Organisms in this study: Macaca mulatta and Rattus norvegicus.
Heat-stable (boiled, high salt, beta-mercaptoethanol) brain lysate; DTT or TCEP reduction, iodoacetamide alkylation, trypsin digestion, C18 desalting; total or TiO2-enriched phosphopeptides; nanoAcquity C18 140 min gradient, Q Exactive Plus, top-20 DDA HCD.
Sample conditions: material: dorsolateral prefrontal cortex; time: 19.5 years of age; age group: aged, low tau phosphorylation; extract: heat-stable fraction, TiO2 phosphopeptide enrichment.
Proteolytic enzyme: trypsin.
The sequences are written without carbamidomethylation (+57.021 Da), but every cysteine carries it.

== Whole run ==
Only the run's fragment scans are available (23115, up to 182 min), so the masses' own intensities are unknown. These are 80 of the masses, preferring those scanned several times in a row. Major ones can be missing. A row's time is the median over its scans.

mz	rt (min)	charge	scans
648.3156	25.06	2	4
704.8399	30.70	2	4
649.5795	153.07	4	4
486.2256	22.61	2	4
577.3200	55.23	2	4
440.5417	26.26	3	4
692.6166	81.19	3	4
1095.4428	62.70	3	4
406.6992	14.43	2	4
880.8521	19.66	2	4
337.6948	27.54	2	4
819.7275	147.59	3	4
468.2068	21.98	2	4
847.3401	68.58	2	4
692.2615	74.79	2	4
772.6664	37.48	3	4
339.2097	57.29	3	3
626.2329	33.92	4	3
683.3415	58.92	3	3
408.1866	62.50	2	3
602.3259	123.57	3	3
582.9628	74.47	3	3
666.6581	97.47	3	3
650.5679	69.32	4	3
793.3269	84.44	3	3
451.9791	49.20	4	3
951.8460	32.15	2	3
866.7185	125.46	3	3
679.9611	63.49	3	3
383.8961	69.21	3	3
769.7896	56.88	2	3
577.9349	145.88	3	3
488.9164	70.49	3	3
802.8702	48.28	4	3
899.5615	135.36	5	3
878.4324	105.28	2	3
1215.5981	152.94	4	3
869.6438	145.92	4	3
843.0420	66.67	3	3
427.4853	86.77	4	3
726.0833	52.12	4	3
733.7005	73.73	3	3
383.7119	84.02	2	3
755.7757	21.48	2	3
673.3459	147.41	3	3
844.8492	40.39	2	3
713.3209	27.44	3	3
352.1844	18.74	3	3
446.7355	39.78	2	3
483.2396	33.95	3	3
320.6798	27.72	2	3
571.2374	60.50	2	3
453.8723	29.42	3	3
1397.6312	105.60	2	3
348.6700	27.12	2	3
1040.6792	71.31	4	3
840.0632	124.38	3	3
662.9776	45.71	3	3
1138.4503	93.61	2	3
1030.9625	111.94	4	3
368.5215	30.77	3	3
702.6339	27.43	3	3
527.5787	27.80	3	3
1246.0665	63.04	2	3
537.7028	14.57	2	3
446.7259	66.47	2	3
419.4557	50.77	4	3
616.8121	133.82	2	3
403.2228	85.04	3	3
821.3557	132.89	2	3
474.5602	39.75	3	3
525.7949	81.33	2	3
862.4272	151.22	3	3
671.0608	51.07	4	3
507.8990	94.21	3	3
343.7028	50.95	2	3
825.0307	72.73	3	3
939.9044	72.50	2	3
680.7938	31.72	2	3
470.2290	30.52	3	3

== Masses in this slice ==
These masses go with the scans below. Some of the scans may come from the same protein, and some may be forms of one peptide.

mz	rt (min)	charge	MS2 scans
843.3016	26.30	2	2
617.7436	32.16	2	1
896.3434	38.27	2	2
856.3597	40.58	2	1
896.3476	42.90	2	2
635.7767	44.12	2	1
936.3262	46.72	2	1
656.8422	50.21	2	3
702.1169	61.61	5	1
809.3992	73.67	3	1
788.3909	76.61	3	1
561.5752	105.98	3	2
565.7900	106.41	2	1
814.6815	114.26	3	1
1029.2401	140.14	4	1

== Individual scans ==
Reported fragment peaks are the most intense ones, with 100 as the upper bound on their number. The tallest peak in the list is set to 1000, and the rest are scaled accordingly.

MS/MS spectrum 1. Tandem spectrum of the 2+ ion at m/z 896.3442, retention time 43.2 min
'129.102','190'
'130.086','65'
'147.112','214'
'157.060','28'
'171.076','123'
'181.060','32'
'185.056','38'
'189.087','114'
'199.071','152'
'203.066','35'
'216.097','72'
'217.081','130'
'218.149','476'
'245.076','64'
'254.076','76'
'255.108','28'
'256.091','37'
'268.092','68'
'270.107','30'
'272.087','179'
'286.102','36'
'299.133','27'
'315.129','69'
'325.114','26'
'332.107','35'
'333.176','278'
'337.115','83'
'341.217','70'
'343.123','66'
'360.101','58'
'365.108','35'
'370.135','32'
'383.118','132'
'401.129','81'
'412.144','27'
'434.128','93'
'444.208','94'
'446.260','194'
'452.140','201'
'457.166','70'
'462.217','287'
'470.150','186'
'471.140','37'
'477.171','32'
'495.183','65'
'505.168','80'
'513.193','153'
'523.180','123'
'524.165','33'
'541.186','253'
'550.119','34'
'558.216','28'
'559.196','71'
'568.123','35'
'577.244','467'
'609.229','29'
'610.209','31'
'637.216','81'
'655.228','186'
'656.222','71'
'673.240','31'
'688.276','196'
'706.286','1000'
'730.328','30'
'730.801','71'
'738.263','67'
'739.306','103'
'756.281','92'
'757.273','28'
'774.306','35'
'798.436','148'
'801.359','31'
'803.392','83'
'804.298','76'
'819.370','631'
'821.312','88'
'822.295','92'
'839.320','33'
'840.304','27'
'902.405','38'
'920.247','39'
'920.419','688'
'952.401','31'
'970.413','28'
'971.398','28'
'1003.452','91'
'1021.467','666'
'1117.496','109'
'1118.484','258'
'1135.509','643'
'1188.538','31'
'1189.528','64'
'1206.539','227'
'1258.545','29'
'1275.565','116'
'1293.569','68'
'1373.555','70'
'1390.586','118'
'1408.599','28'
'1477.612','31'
Fragment annotation: [(129.102, "y1-H2O"), (130.086, "y1-NH3"), (147.112, "y1"), (185.056, "internal-DS-H2O"), (189.087, "a2"), (199.071, "b2-H2O"), (203.066, "internal-DS"), (216.097, "internal-NT"), (217.081, "b2"), (218.149, "y2"), (245.076, "internal-ED"), (286.102, "b3-H3PO4"), (333.176, "y3"), (360.101, "internal-DED"), (401.129, "b4-H3PO4"), (444.208, "y4-H2O"), (462.217, "y4"), (559.196, "b6-H3PO4"), (568.123, "b5-H2O"), (577.244, "y5"), (673.240, "b7-H3PO4"), (688.276, "y6-H2O"), (706.286, "y6"), (801.359, "y7-H2O"), (819.370, "y7"), (902.405, "y8-H2O"), (920.419, "y8"), (1003.452, "y9-H2O"), (1021.467, "y9"), (1117.496, "y10-H2O"), (1118.484, "y10-NH3"), (1135.509, "y10"), (1188.538, "y11-H2O"), (1189.528, "y11-NH3"), (1206.539, "y11"), (1275.565, "y12-H2O"), (1293.569, "y12"), (1390.586, "y13-H2O"), (1408.599, "y13"), (1477.612, "y14-H3PO4")]
Best match: ESS(+79.97)DSANTTIEDEDAK
ID confidence: 90%

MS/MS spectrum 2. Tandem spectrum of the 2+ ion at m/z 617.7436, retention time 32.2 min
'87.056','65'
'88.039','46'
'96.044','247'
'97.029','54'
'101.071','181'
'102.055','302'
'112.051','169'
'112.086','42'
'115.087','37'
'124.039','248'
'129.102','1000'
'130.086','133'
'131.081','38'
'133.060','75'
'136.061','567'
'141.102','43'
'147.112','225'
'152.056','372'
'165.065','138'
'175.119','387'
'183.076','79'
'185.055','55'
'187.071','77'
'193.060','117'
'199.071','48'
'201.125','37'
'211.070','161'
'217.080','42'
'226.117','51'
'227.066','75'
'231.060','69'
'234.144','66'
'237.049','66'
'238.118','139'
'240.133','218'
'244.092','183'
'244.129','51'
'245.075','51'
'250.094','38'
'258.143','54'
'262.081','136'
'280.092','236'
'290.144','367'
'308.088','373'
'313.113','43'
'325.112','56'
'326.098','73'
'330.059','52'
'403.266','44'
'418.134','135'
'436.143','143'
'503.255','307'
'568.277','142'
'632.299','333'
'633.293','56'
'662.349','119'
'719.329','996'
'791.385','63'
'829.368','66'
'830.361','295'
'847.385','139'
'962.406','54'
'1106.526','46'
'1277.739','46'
Fragment annotation: none made
Best match: no reliable match

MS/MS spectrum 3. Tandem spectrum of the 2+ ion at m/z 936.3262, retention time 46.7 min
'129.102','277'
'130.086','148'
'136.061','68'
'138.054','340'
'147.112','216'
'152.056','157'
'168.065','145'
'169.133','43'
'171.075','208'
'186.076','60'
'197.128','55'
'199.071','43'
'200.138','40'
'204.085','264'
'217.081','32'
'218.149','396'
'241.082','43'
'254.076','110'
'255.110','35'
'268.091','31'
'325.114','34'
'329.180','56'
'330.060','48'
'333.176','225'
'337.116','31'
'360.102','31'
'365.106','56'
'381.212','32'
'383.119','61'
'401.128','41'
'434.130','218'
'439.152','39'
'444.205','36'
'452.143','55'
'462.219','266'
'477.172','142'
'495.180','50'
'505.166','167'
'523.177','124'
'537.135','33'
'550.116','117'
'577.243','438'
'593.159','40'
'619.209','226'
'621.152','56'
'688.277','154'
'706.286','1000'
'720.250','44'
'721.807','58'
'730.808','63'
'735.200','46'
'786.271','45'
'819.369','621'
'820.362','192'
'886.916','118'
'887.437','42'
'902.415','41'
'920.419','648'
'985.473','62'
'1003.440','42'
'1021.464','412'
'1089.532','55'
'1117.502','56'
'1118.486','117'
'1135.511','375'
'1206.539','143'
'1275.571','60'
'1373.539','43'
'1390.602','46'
Relative to scan 1, this peptide measures about 79.96 Da heavier. Shared peaks include that scan's y4, y5, y6, y7, y8, y9, y10 and y11. Shifted by that mass: that scan's y12 to 1373.539.
Fragment annotation: [(129.102, "y1-H2O"), (130.086, "y1-NH3"), (147.112, "y1"), (199.071, "b2-H2O"), (200.138, "y2-H2O"), (217.081, "b2"), (218.149, "y2"), (333.176, "y3"), (360.102, "internal-DED"), (401.128, "b4-H3PO4"), (444.205, "y4-H2O"), (462.219, "y4"), (577.243, "y5"), (688.277, "y6-H2O"), (706.286, "y6"), (819.369, "y7"), (902.415, "y8-H2O"), (920.419, "y8"), (1021.464, "y9"), (1117.502, "y10-H2O"), (1118.486, "y10-NH3"), (1135.511, "y10"), (1206.539, "y11"), (1275.571, "y12-H3PO4"), (1373.539, "y12"), (1390.602, "y13-H3PO4")]
Best match: ESS(+79.97)DS(+79.97)ANTTIEDEDAK
ID confidence: 80%
Close rivals: ES(+79.97)SDS(+79.97)ANTTIEDEDAK (prob. 20%)
The peaks do not settle the modification site.

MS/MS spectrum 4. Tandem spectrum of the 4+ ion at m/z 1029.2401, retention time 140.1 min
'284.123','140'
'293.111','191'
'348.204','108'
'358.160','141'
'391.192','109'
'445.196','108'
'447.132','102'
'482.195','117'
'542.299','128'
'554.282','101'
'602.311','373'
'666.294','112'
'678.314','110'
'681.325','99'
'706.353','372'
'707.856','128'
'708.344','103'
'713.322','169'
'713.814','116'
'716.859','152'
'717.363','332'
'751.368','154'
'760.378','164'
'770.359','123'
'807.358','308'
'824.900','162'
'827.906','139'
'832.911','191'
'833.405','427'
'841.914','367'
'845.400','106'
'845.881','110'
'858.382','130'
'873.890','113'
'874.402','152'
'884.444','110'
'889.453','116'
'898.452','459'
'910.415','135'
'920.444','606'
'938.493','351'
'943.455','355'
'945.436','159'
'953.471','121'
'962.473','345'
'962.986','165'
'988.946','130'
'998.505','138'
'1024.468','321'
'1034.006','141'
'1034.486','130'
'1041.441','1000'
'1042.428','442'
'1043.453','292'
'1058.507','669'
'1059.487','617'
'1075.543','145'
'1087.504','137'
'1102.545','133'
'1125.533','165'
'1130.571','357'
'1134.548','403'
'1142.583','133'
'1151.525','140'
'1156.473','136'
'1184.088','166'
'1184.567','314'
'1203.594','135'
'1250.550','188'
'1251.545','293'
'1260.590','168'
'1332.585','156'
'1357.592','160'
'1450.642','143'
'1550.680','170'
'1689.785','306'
Fragment annotation: none made
Best match: unknown

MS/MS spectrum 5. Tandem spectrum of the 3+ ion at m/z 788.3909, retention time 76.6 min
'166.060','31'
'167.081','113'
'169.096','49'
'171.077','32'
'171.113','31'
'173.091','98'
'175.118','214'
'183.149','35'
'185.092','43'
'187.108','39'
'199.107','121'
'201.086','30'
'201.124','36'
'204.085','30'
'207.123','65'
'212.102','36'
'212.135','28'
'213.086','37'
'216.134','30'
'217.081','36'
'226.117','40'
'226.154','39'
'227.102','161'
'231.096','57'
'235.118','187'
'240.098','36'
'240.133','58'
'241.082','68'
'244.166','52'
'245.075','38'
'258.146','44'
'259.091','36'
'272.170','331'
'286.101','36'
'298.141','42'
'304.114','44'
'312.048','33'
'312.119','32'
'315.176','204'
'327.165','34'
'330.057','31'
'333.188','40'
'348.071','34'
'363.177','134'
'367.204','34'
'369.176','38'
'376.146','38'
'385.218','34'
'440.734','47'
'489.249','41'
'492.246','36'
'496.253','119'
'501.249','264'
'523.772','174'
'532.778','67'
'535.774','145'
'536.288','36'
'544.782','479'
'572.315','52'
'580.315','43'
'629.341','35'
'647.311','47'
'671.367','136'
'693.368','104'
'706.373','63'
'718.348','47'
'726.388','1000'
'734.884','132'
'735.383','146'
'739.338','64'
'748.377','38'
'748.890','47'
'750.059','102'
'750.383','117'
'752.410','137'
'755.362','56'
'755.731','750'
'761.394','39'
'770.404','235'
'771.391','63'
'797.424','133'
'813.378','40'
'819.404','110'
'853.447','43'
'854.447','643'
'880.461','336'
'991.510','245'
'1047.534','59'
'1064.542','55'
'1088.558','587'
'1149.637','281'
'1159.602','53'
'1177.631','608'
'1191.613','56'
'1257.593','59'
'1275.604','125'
Fragment annotation: [(167.081, "internal-PS-H2O"), (169.096, "internal-AP"), (175.118, "y1"), (185.092, "internal-PS"), (201.124, "internal-LS"), (207.123, "internal-PH-CO"), (226.117, "internal-QP"), (235.118, "internal-PH"), (240.133, "internal-PAA"), (315.176, "b3"), (327.165, "internal-PAAS"), (333.188, "y3"), (363.177, "internal-PHGA"), (440.734, "b9-H3PO4++"), (496.253, "y11++"), (532.778, "b11-H3PO4++"), (535.774, "y12-H2O++"), (544.782, "y12++"), (572.315, "y6"), (629.341, "y7"), (693.368, "y15++"), (706.373, "b14-H3PO4++"), (726.388, "y8"), (734.884, "b15-H3PO4++"), (735.383, "b15-H3PO4++ iso1"), (748.890, "y16-NH3++"), (752.410, "b8-H3PO4"), (755.362, "b14++"), (755.731, "precursor-H3PO4+++"), (770.404, "b16-H3PO4++"), (797.424, "y9"), (854.447, "y10"), (880.461, "b9-H3PO4"), (991.510, "y11"), (1064.542, "b11-H3PO4"), (1088.558, "y12"), (1177.631, "b12-H3PO4"), (1257.593, "b12-H2O"), (1275.604, "b12")]
Best match: ASRPLSAS(+79.97)QPSLPHGAPGPAASAR
ID confidence: 50%
Close rivals: ASRPLS(+79.97)ASQPSLPHGAPGPAASAR (prob. 45%)
The peaks do not settle the modification site.

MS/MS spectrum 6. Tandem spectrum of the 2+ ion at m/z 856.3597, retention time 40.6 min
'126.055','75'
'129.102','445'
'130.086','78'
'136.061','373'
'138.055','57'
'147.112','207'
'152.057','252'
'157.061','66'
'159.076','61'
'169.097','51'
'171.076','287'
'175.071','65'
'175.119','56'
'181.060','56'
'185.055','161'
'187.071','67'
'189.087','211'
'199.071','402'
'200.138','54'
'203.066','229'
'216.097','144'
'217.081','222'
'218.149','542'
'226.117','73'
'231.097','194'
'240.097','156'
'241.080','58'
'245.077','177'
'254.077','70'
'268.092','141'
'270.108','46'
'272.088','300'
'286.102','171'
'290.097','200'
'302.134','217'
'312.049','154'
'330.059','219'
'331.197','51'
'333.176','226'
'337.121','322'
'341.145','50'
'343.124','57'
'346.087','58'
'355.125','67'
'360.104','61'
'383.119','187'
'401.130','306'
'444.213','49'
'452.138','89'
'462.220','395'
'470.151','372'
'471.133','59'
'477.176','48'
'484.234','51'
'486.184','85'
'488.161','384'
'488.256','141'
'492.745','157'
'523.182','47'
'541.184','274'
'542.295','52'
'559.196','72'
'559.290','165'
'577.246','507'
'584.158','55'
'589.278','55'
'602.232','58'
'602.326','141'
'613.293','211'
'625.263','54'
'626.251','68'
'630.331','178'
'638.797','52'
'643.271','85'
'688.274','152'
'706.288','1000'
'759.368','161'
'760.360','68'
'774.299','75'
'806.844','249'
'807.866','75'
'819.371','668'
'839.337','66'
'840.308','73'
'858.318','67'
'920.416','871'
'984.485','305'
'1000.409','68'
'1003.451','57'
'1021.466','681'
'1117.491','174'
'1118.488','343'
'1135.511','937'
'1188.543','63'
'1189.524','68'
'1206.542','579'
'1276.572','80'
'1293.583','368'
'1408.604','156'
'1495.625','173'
Compared with scan 1, the neutral mass is about 79.97 Da lighter. The peaks in common include scan 1's y6, y7, y8, y9, y10, y11, y12 and y13.
Fragment annotation: [(129.102, "y1-H2O"), (130.086, "y1-NH3"), (147.112, "y1"), (157.061, "internal-SS-H2O"), (159.076, "internal-SA"), (175.071, "internal-SS"), (185.055, "internal-SD-H2O"), (187.071, "internal-DA"), (189.087, "a2"), (199.071, "b2-H2O"), (200.138, "y2-H2O"), (203.066, "internal-SD"), (216.097, "internal-NT"), (217.081, "b2"), (218.149, "y2"), (245.077, "internal-ED"), (272.088, "internal-SSD-H2O"), (286.102, "b3-H2O"), (290.097, "internal-SSD"), (333.176, "y3"), (360.104, "internal-DED"), (401.130, "b4-H2O"), (444.213, "y4-H2O"), (462.220, "y4"), (488.161, "b5-H2O"), (559.196, "b6-H2O"), (577.246, "y5"), (688.274, "y6-H2O"), (706.288, "y6"), (819.371, "y7"), (920.416, "y8"), (1003.451, "y9-H2O"), (1021.466, "y9"), (1117.491, "y10-H2O"), (1118.488, "y10-NH3"), (1135.511, "y10"), (1188.543, "y11-H2O"), (1189.524, "y11-NH3"), (1206.542, "y11"), (1293.583, "y12"), (1408.604, "y13"), (1495.625, "y14")]
Best match: ESSDSANTTIEDEDAK
ID confidence: 99%

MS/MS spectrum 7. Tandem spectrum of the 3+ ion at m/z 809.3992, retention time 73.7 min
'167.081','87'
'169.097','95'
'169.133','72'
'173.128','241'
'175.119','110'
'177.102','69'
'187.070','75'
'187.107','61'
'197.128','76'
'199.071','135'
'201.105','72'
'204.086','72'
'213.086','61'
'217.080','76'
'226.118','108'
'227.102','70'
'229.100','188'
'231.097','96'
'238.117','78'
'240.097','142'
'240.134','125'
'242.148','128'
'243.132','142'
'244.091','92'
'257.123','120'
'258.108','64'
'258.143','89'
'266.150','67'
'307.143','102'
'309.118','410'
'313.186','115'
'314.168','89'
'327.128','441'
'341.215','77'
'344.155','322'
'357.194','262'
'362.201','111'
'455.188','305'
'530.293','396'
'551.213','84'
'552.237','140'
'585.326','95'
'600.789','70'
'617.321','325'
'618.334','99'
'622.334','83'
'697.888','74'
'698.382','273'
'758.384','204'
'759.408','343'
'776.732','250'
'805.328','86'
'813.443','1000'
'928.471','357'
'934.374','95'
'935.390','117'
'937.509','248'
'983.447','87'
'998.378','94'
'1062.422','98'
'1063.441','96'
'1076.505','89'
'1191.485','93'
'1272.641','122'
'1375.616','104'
Fragment annotation: [(169.097, "internal-PA"), (169.133, "internal-PV-CO"), (187.107, "internal-VS"), (197.128, "internal-PV"), (199.071, "b2"), (201.105, "internal-PM-CO"), (213.086, "internal-DP"), (226.118, "internal-QP"), (229.100, "internal-PM"), (257.123, "internal-QQ"), (258.143, "y2-NH3"), (309.118, "b3-H2O"), (327.128, "b3"), (344.155, "internal-SQQ"), (357.194, "internal-PMK"), (362.201, "y3"), (455.188, "b4"), (530.293, "y5"), (552.237, "b5"), (617.321, "y6"), (618.334, "y12-NH3++"), (698.382, "y7-H2O"), (758.384, "b14-H3PO4++"), (759.408, "y15-H3PO4++"), (776.732, "precursor-H3PO4+++"), (813.443, "y8"), (928.471, "y9"), (937.509, "y18-H3PO4++"), (1076.505, "b20++"), (1272.641, "b12-H3PO4")]
Best match: (-17.03)-QSQQPMKPVS(+79.97)PVKDPVSPASQK
ID confidence: 99%

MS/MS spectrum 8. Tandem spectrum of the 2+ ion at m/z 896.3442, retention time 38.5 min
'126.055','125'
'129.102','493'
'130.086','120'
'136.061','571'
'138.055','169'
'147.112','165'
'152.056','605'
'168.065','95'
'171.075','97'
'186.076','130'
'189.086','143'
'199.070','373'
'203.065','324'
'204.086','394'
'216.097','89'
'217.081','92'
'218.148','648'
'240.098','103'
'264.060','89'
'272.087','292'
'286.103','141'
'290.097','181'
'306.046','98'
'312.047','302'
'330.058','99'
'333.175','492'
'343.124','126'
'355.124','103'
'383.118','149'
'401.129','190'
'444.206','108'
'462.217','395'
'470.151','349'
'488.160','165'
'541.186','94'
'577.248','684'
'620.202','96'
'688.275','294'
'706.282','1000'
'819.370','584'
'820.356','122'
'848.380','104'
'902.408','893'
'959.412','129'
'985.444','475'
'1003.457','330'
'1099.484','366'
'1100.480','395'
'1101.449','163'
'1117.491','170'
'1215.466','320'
The same precursor as scan 1, but 5 min earlier. A modification may sit on another residue here, which would move the fragments between the two sites. The peaks in common include that scan's b2, y1, y2, y3, y4, y5, y6 and y7.
Fragment annotation: [(129.102, "y1-H2O"), (130.086, "y1-NH3"), (147.112, "y1"), (189.086, "a2"), (199.070, "b2-H2O"), (203.065, "internal-SD"), (216.097, "internal-NT"), (217.081, "b2"), (218.148, "y2"), (272.087, "internal-SSD-H2O"), (286.103, "b3-H2O"), (290.097, "internal-SSD"), (333.175, "y3"), (401.129, "b4-H2O"), (444.206, "y4-H2O"), (462.217, "y4"), (488.160, "b5-H2O"), (577.248, "y5"), (688.275, "y6-H2O"), (706.282, "y6"), (819.370, "y7"), (902.408, "y8-H3PO4"), (1003.457, "y9-H3PO4"), (1117.491, "y10-H3PO4"), (1215.466, "y10")]
Best match: ESSDSANTT(+79.97)IEDEDAK
ID confidence: 80%
Close rivals: ESSDSANT(+79.97)TIEDEDAK (prob. 20%)
The peaks do not settle the modification site.

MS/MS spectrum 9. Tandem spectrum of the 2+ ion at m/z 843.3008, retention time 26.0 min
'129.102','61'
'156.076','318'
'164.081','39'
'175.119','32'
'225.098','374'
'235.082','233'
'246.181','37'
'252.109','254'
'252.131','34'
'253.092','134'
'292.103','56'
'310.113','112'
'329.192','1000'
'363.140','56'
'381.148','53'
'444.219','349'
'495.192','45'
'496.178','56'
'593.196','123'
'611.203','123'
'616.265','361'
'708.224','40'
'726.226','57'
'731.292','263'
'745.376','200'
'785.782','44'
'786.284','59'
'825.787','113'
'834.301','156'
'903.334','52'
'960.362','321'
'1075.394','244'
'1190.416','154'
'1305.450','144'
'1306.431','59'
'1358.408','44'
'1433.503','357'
Fragment annotation: [(175.119, "y1"), (235.082, "b2-NH3"), (252.109, "b2"), (292.103, "b3-NH3"), (329.192, "y3"), (363.140, "b4-NH3"), (381.148, "internal-HGAD"), (444.219, "y4"), (495.192, "b5"), (593.196, "b6-NH3"), (616.265, "y6"), (708.224, "b7-NH3"), (731.292, "y7"), (785.782, "y16++"), (786.284, "y16++ iso1"), (903.334, "y9"), (960.362, "y10"), (1075.394, "y11"), (1190.416, "y12"), (1305.450, "y13"), (1433.503, "y15")]
Best match: NHGADDDGGDDGDDGPR at M+1
ID confidence: 90%

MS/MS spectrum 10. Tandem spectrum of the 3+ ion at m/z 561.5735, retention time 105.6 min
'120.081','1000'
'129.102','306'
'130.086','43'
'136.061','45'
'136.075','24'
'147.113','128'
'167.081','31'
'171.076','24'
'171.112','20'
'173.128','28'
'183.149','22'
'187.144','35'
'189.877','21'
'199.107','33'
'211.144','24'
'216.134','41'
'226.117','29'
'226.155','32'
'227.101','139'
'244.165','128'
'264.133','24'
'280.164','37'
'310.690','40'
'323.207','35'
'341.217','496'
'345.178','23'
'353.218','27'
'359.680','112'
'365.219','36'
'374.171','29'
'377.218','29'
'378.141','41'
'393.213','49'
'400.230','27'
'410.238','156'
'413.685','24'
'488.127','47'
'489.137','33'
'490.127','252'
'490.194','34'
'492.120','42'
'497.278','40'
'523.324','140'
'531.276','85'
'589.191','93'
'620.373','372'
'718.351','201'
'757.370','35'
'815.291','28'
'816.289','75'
Fragment annotation: none made
Best match: unassigned

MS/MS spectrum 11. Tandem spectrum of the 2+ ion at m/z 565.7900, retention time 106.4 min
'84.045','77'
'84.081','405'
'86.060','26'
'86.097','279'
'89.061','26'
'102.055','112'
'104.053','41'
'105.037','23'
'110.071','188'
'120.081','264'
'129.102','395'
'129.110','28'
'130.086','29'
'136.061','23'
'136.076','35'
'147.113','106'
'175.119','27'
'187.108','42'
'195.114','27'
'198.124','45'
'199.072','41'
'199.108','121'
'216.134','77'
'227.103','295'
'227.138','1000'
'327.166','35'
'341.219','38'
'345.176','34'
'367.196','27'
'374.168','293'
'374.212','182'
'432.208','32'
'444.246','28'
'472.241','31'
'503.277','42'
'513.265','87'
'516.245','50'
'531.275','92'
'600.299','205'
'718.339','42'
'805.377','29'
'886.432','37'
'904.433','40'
Fragment annotation: none made
Best match: no confident match

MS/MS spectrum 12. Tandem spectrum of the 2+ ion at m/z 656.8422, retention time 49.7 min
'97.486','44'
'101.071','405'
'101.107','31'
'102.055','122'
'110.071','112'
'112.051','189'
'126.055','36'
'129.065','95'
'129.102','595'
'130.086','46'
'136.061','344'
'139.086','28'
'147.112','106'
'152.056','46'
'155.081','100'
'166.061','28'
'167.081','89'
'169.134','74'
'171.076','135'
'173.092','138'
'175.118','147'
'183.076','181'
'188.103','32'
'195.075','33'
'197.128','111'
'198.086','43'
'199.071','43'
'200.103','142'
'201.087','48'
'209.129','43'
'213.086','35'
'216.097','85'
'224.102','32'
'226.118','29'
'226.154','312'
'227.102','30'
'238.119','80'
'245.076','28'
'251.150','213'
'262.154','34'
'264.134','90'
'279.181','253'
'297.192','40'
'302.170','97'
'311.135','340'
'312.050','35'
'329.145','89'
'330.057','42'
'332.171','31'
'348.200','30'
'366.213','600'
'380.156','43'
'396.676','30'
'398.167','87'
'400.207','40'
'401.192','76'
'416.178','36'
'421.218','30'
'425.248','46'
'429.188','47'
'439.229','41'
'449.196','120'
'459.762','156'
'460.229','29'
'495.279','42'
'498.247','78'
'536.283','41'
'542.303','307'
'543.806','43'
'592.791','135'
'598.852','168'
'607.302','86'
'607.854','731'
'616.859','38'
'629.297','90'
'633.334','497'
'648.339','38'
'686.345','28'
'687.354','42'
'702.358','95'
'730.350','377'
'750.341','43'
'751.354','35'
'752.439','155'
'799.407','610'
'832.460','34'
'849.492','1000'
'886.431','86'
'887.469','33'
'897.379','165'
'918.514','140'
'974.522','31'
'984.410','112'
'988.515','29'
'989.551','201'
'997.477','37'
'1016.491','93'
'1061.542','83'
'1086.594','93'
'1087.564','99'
Fragment annotation: [(101.071, "immonium Q"), (101.107, "a1"), (175.118, "y1"), (209.129, "b2-NH3"), (226.154, "b2"), (279.181, "b3-H2O"), (297.192, "b3"), (366.213, "b4-H3PO4"), (425.248, "y8++"), (459.762, "y9-H3PO4++"), (495.279, "y10-H3PO4++"), (542.303, "y5"), (543.806, "y11-H3PO4++"), (592.791, "y11++"), (607.854, "precursor-H3PO4++"), (752.439, "y7"), (832.460, "y8-NH3"), (849.492, "y8"), (918.514, "y9-H3PO4"), (989.551, "y10-H3PO4"), (1016.491, "y9"), (1086.594, "y11-H3PO4")]
Best match: KPAS(+79.97)PPLPAAQR
ID confidence: 99%

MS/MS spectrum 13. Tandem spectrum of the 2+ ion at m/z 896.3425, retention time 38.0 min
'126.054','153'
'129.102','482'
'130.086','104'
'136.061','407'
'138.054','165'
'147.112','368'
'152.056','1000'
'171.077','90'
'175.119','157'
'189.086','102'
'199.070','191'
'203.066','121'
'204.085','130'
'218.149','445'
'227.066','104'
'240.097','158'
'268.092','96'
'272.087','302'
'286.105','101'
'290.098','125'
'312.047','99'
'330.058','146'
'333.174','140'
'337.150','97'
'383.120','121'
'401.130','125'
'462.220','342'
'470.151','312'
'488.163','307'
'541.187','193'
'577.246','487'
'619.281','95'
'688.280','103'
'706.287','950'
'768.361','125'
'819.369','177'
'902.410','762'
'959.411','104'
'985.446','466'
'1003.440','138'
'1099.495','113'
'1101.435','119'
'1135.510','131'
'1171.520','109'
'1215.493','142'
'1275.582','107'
The same precursor as scan 1, but 5 min earlier. A modification may sit on another residue here, which would move the fragments between the two sites. The peaks in common include that scan's y1, y2, y3, y4, y5, y6 and y7.
Fragment annotation: [(129.102, "y1-H2O"), (130.086, "y1-NH3"), (147.112, "y1"), (189.086, "a2"), (199.070, "b2-H2O"), (203.066, "internal-SD"), (218.149, "y2"), (272.087, "internal-SSD-H2O"), (286.105, "b3-H2O"), (290.098, "internal-SSD"), (333.174, "y3"), (401.130, "b4-H2O"), (462.220, "y4"), (488.163, "b5-H2O"), (577.246, "y5"), (688.280, "y6-H2O"), (706.287, "y6"), (819.369, "y7"), (902.410, "y8-H3PO4"), (1101.435, "y9"), (1275.582, "y12-H3PO4")]
Best match: ESSDSANTT(+79.97)IEDEDAK
ID confidence: 75%
Close rivals: ESSDSANT(+79.97)TIEDEDAK (prob. 20%)
The peaks do not settle the modification site.

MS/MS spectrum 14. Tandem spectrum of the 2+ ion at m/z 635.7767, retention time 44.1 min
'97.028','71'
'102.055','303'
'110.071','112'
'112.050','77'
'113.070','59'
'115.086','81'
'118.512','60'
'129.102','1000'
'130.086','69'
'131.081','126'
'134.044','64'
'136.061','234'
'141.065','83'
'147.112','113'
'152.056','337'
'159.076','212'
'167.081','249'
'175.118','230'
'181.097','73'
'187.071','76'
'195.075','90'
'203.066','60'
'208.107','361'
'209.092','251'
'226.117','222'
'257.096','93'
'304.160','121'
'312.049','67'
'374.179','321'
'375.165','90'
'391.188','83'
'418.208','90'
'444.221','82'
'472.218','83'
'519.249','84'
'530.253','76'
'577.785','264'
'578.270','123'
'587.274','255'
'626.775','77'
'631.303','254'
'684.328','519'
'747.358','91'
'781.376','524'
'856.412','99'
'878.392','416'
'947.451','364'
Fragment annotation: [(102.055, "immonium E"), (175.118, "y1"), (208.107, "b2-H2O"), (209.092, "b2-NH3"), (226.117, "b2"), (304.160, "y2"), (391.188, "y7++"), (530.253, "y4"), (587.274, "y5"), (684.328, "y6"), (781.376, "y7"), (947.451, "y9-H3PO4")]
Best match: QPPS(+79.97)PPGPEER
ID confidence: 99%

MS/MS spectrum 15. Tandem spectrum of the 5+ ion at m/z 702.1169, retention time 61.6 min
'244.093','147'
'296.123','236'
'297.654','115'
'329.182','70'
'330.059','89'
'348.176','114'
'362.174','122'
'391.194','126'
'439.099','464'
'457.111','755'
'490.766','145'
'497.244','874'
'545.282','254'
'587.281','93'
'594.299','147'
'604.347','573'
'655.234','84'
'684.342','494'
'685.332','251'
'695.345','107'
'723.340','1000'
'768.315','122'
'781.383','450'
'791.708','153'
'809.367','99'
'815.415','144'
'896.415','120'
Compared with scan 14, the neutral mass is about 2236.01 Da heavier. Shared peaks include that scan's y5, y6, y7 and y7++.
Fragment annotation: [(297.654, "b6++"), (362.174, "b7++"), (391.194, "y7++"), (497.244, "b5"), (587.281, "y5"), (594.299, "b6"), (684.342, "y6"), (695.345, "a7"), (723.340, "b7"), (781.383, "y7"), (896.415, "b17++")]
Best match: AGRPDPEPSEPSKEGQESSDRQPPS(+79.97)PPGPEER
ID confidence: 50%

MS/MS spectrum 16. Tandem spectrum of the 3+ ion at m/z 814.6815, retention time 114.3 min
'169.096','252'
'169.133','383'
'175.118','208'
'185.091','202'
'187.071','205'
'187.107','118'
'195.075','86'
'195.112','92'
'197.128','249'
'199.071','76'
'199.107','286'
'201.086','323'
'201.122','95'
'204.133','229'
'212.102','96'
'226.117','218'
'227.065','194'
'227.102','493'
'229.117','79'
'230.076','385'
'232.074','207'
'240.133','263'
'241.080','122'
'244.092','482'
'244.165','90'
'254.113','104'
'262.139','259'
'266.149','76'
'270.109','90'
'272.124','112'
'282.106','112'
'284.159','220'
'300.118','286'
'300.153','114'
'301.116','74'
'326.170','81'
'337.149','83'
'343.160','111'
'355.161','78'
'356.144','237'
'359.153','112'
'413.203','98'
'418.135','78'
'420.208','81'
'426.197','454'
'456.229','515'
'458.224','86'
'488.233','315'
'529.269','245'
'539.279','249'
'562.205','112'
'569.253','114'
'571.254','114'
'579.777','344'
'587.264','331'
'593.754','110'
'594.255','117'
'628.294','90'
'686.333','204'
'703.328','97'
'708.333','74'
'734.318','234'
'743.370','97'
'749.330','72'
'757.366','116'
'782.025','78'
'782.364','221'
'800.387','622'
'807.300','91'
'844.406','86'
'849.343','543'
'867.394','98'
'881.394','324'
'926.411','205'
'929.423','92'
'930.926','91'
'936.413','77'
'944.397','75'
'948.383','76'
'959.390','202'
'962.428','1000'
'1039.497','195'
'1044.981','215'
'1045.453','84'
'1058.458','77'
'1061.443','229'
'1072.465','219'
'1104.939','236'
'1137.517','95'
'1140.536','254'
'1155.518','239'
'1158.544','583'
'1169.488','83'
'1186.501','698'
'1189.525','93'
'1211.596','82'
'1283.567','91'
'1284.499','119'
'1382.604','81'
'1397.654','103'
Fragment annotation: [(175.118, "y1"), (359.153, "y6-NH3++"), (456.229, "y4"), (571.254, "y5"), (579.777, "y10++"), (593.754, "b11-H3PO4++"), (594.255, "b11-H3PO4++ iso1"), (703.328, "internal-PVLDYD"), (734.318, "y6"), (782.025, "precursor-H3PO4+++"), (849.343, "y7"), (959.390, "b9-H3PO4"), (962.428, "y8"), (1072.465, "b10-H3PO4"), (1140.536, "y10-H2O"), (1158.544, "y10"), (1186.501, "b11-H3PO4"), (1283.567, "b12-H3PO4")]
Best match: DS(+79.97)FDDRGPSLNPVLDYDHGSR
ID confidence: 60%
Close rivals: DSFDDRGPS(+79.97)LNPVLDYDHGSR (prob. 35%)
The peaks do not settle the modification site.

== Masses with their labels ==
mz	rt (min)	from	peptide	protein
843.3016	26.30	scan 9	NHGADDDGGDDGDDGPR at M+1	SPARCL1
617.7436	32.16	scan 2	unassigned	-
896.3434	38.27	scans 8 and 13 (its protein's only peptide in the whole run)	ESSDSANTT(+79.97)IEDEDAK (site uncertain)	CAMK2B (rests on one peptide)
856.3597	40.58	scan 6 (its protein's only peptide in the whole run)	ESSDSANTTIEDEDAK	CAMK2B (rests on one peptide)
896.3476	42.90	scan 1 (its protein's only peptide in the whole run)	ESS(+79.97)DSANTTIEDEDAK	CAMK2B (rests on one peptide)
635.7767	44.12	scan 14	QPPS(+79.97)PPGPEER	CRACD
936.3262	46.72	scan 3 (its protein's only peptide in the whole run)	ESS(+79.97)DS(+79.97)ANTTIEDEDAK (site uncertain)	CAMK2B (rests on one peptide)
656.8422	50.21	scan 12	KPAS(+79.97)PPLPAAQR	CRACD
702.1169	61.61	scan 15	AGRPDPEPSEPSKEGQESSDRQPPS(+79.97)PPGPEER (uncertain)	CRACD, if the peptide is right
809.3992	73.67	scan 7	(-17.03)-QSQQPMKPVS(+79.97)PVKDPVSPASQK	TP53BP1
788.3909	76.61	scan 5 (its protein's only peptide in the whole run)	ASRPLSAS(+79.97)QPSLPHGAPGPAASAR (site uncertain)	HCN2 (rests on one peptide)
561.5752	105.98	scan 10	unassigned	-
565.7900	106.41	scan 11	unassigned	-
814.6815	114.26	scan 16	DS(+79.97)FDDRGPSLNPVLDYDHGSR (site uncertain)	MATR3
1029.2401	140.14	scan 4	unassigned	-

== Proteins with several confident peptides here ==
- Scans 12 and 14: 2 peptides of Capping protein inhibiting regulator of actin dynamics (CRACD, A0A1D5R6L4). These scans cover residues 1021-1031 and 1046-1057 of its 1240 residues. Scan 15 may belong here too.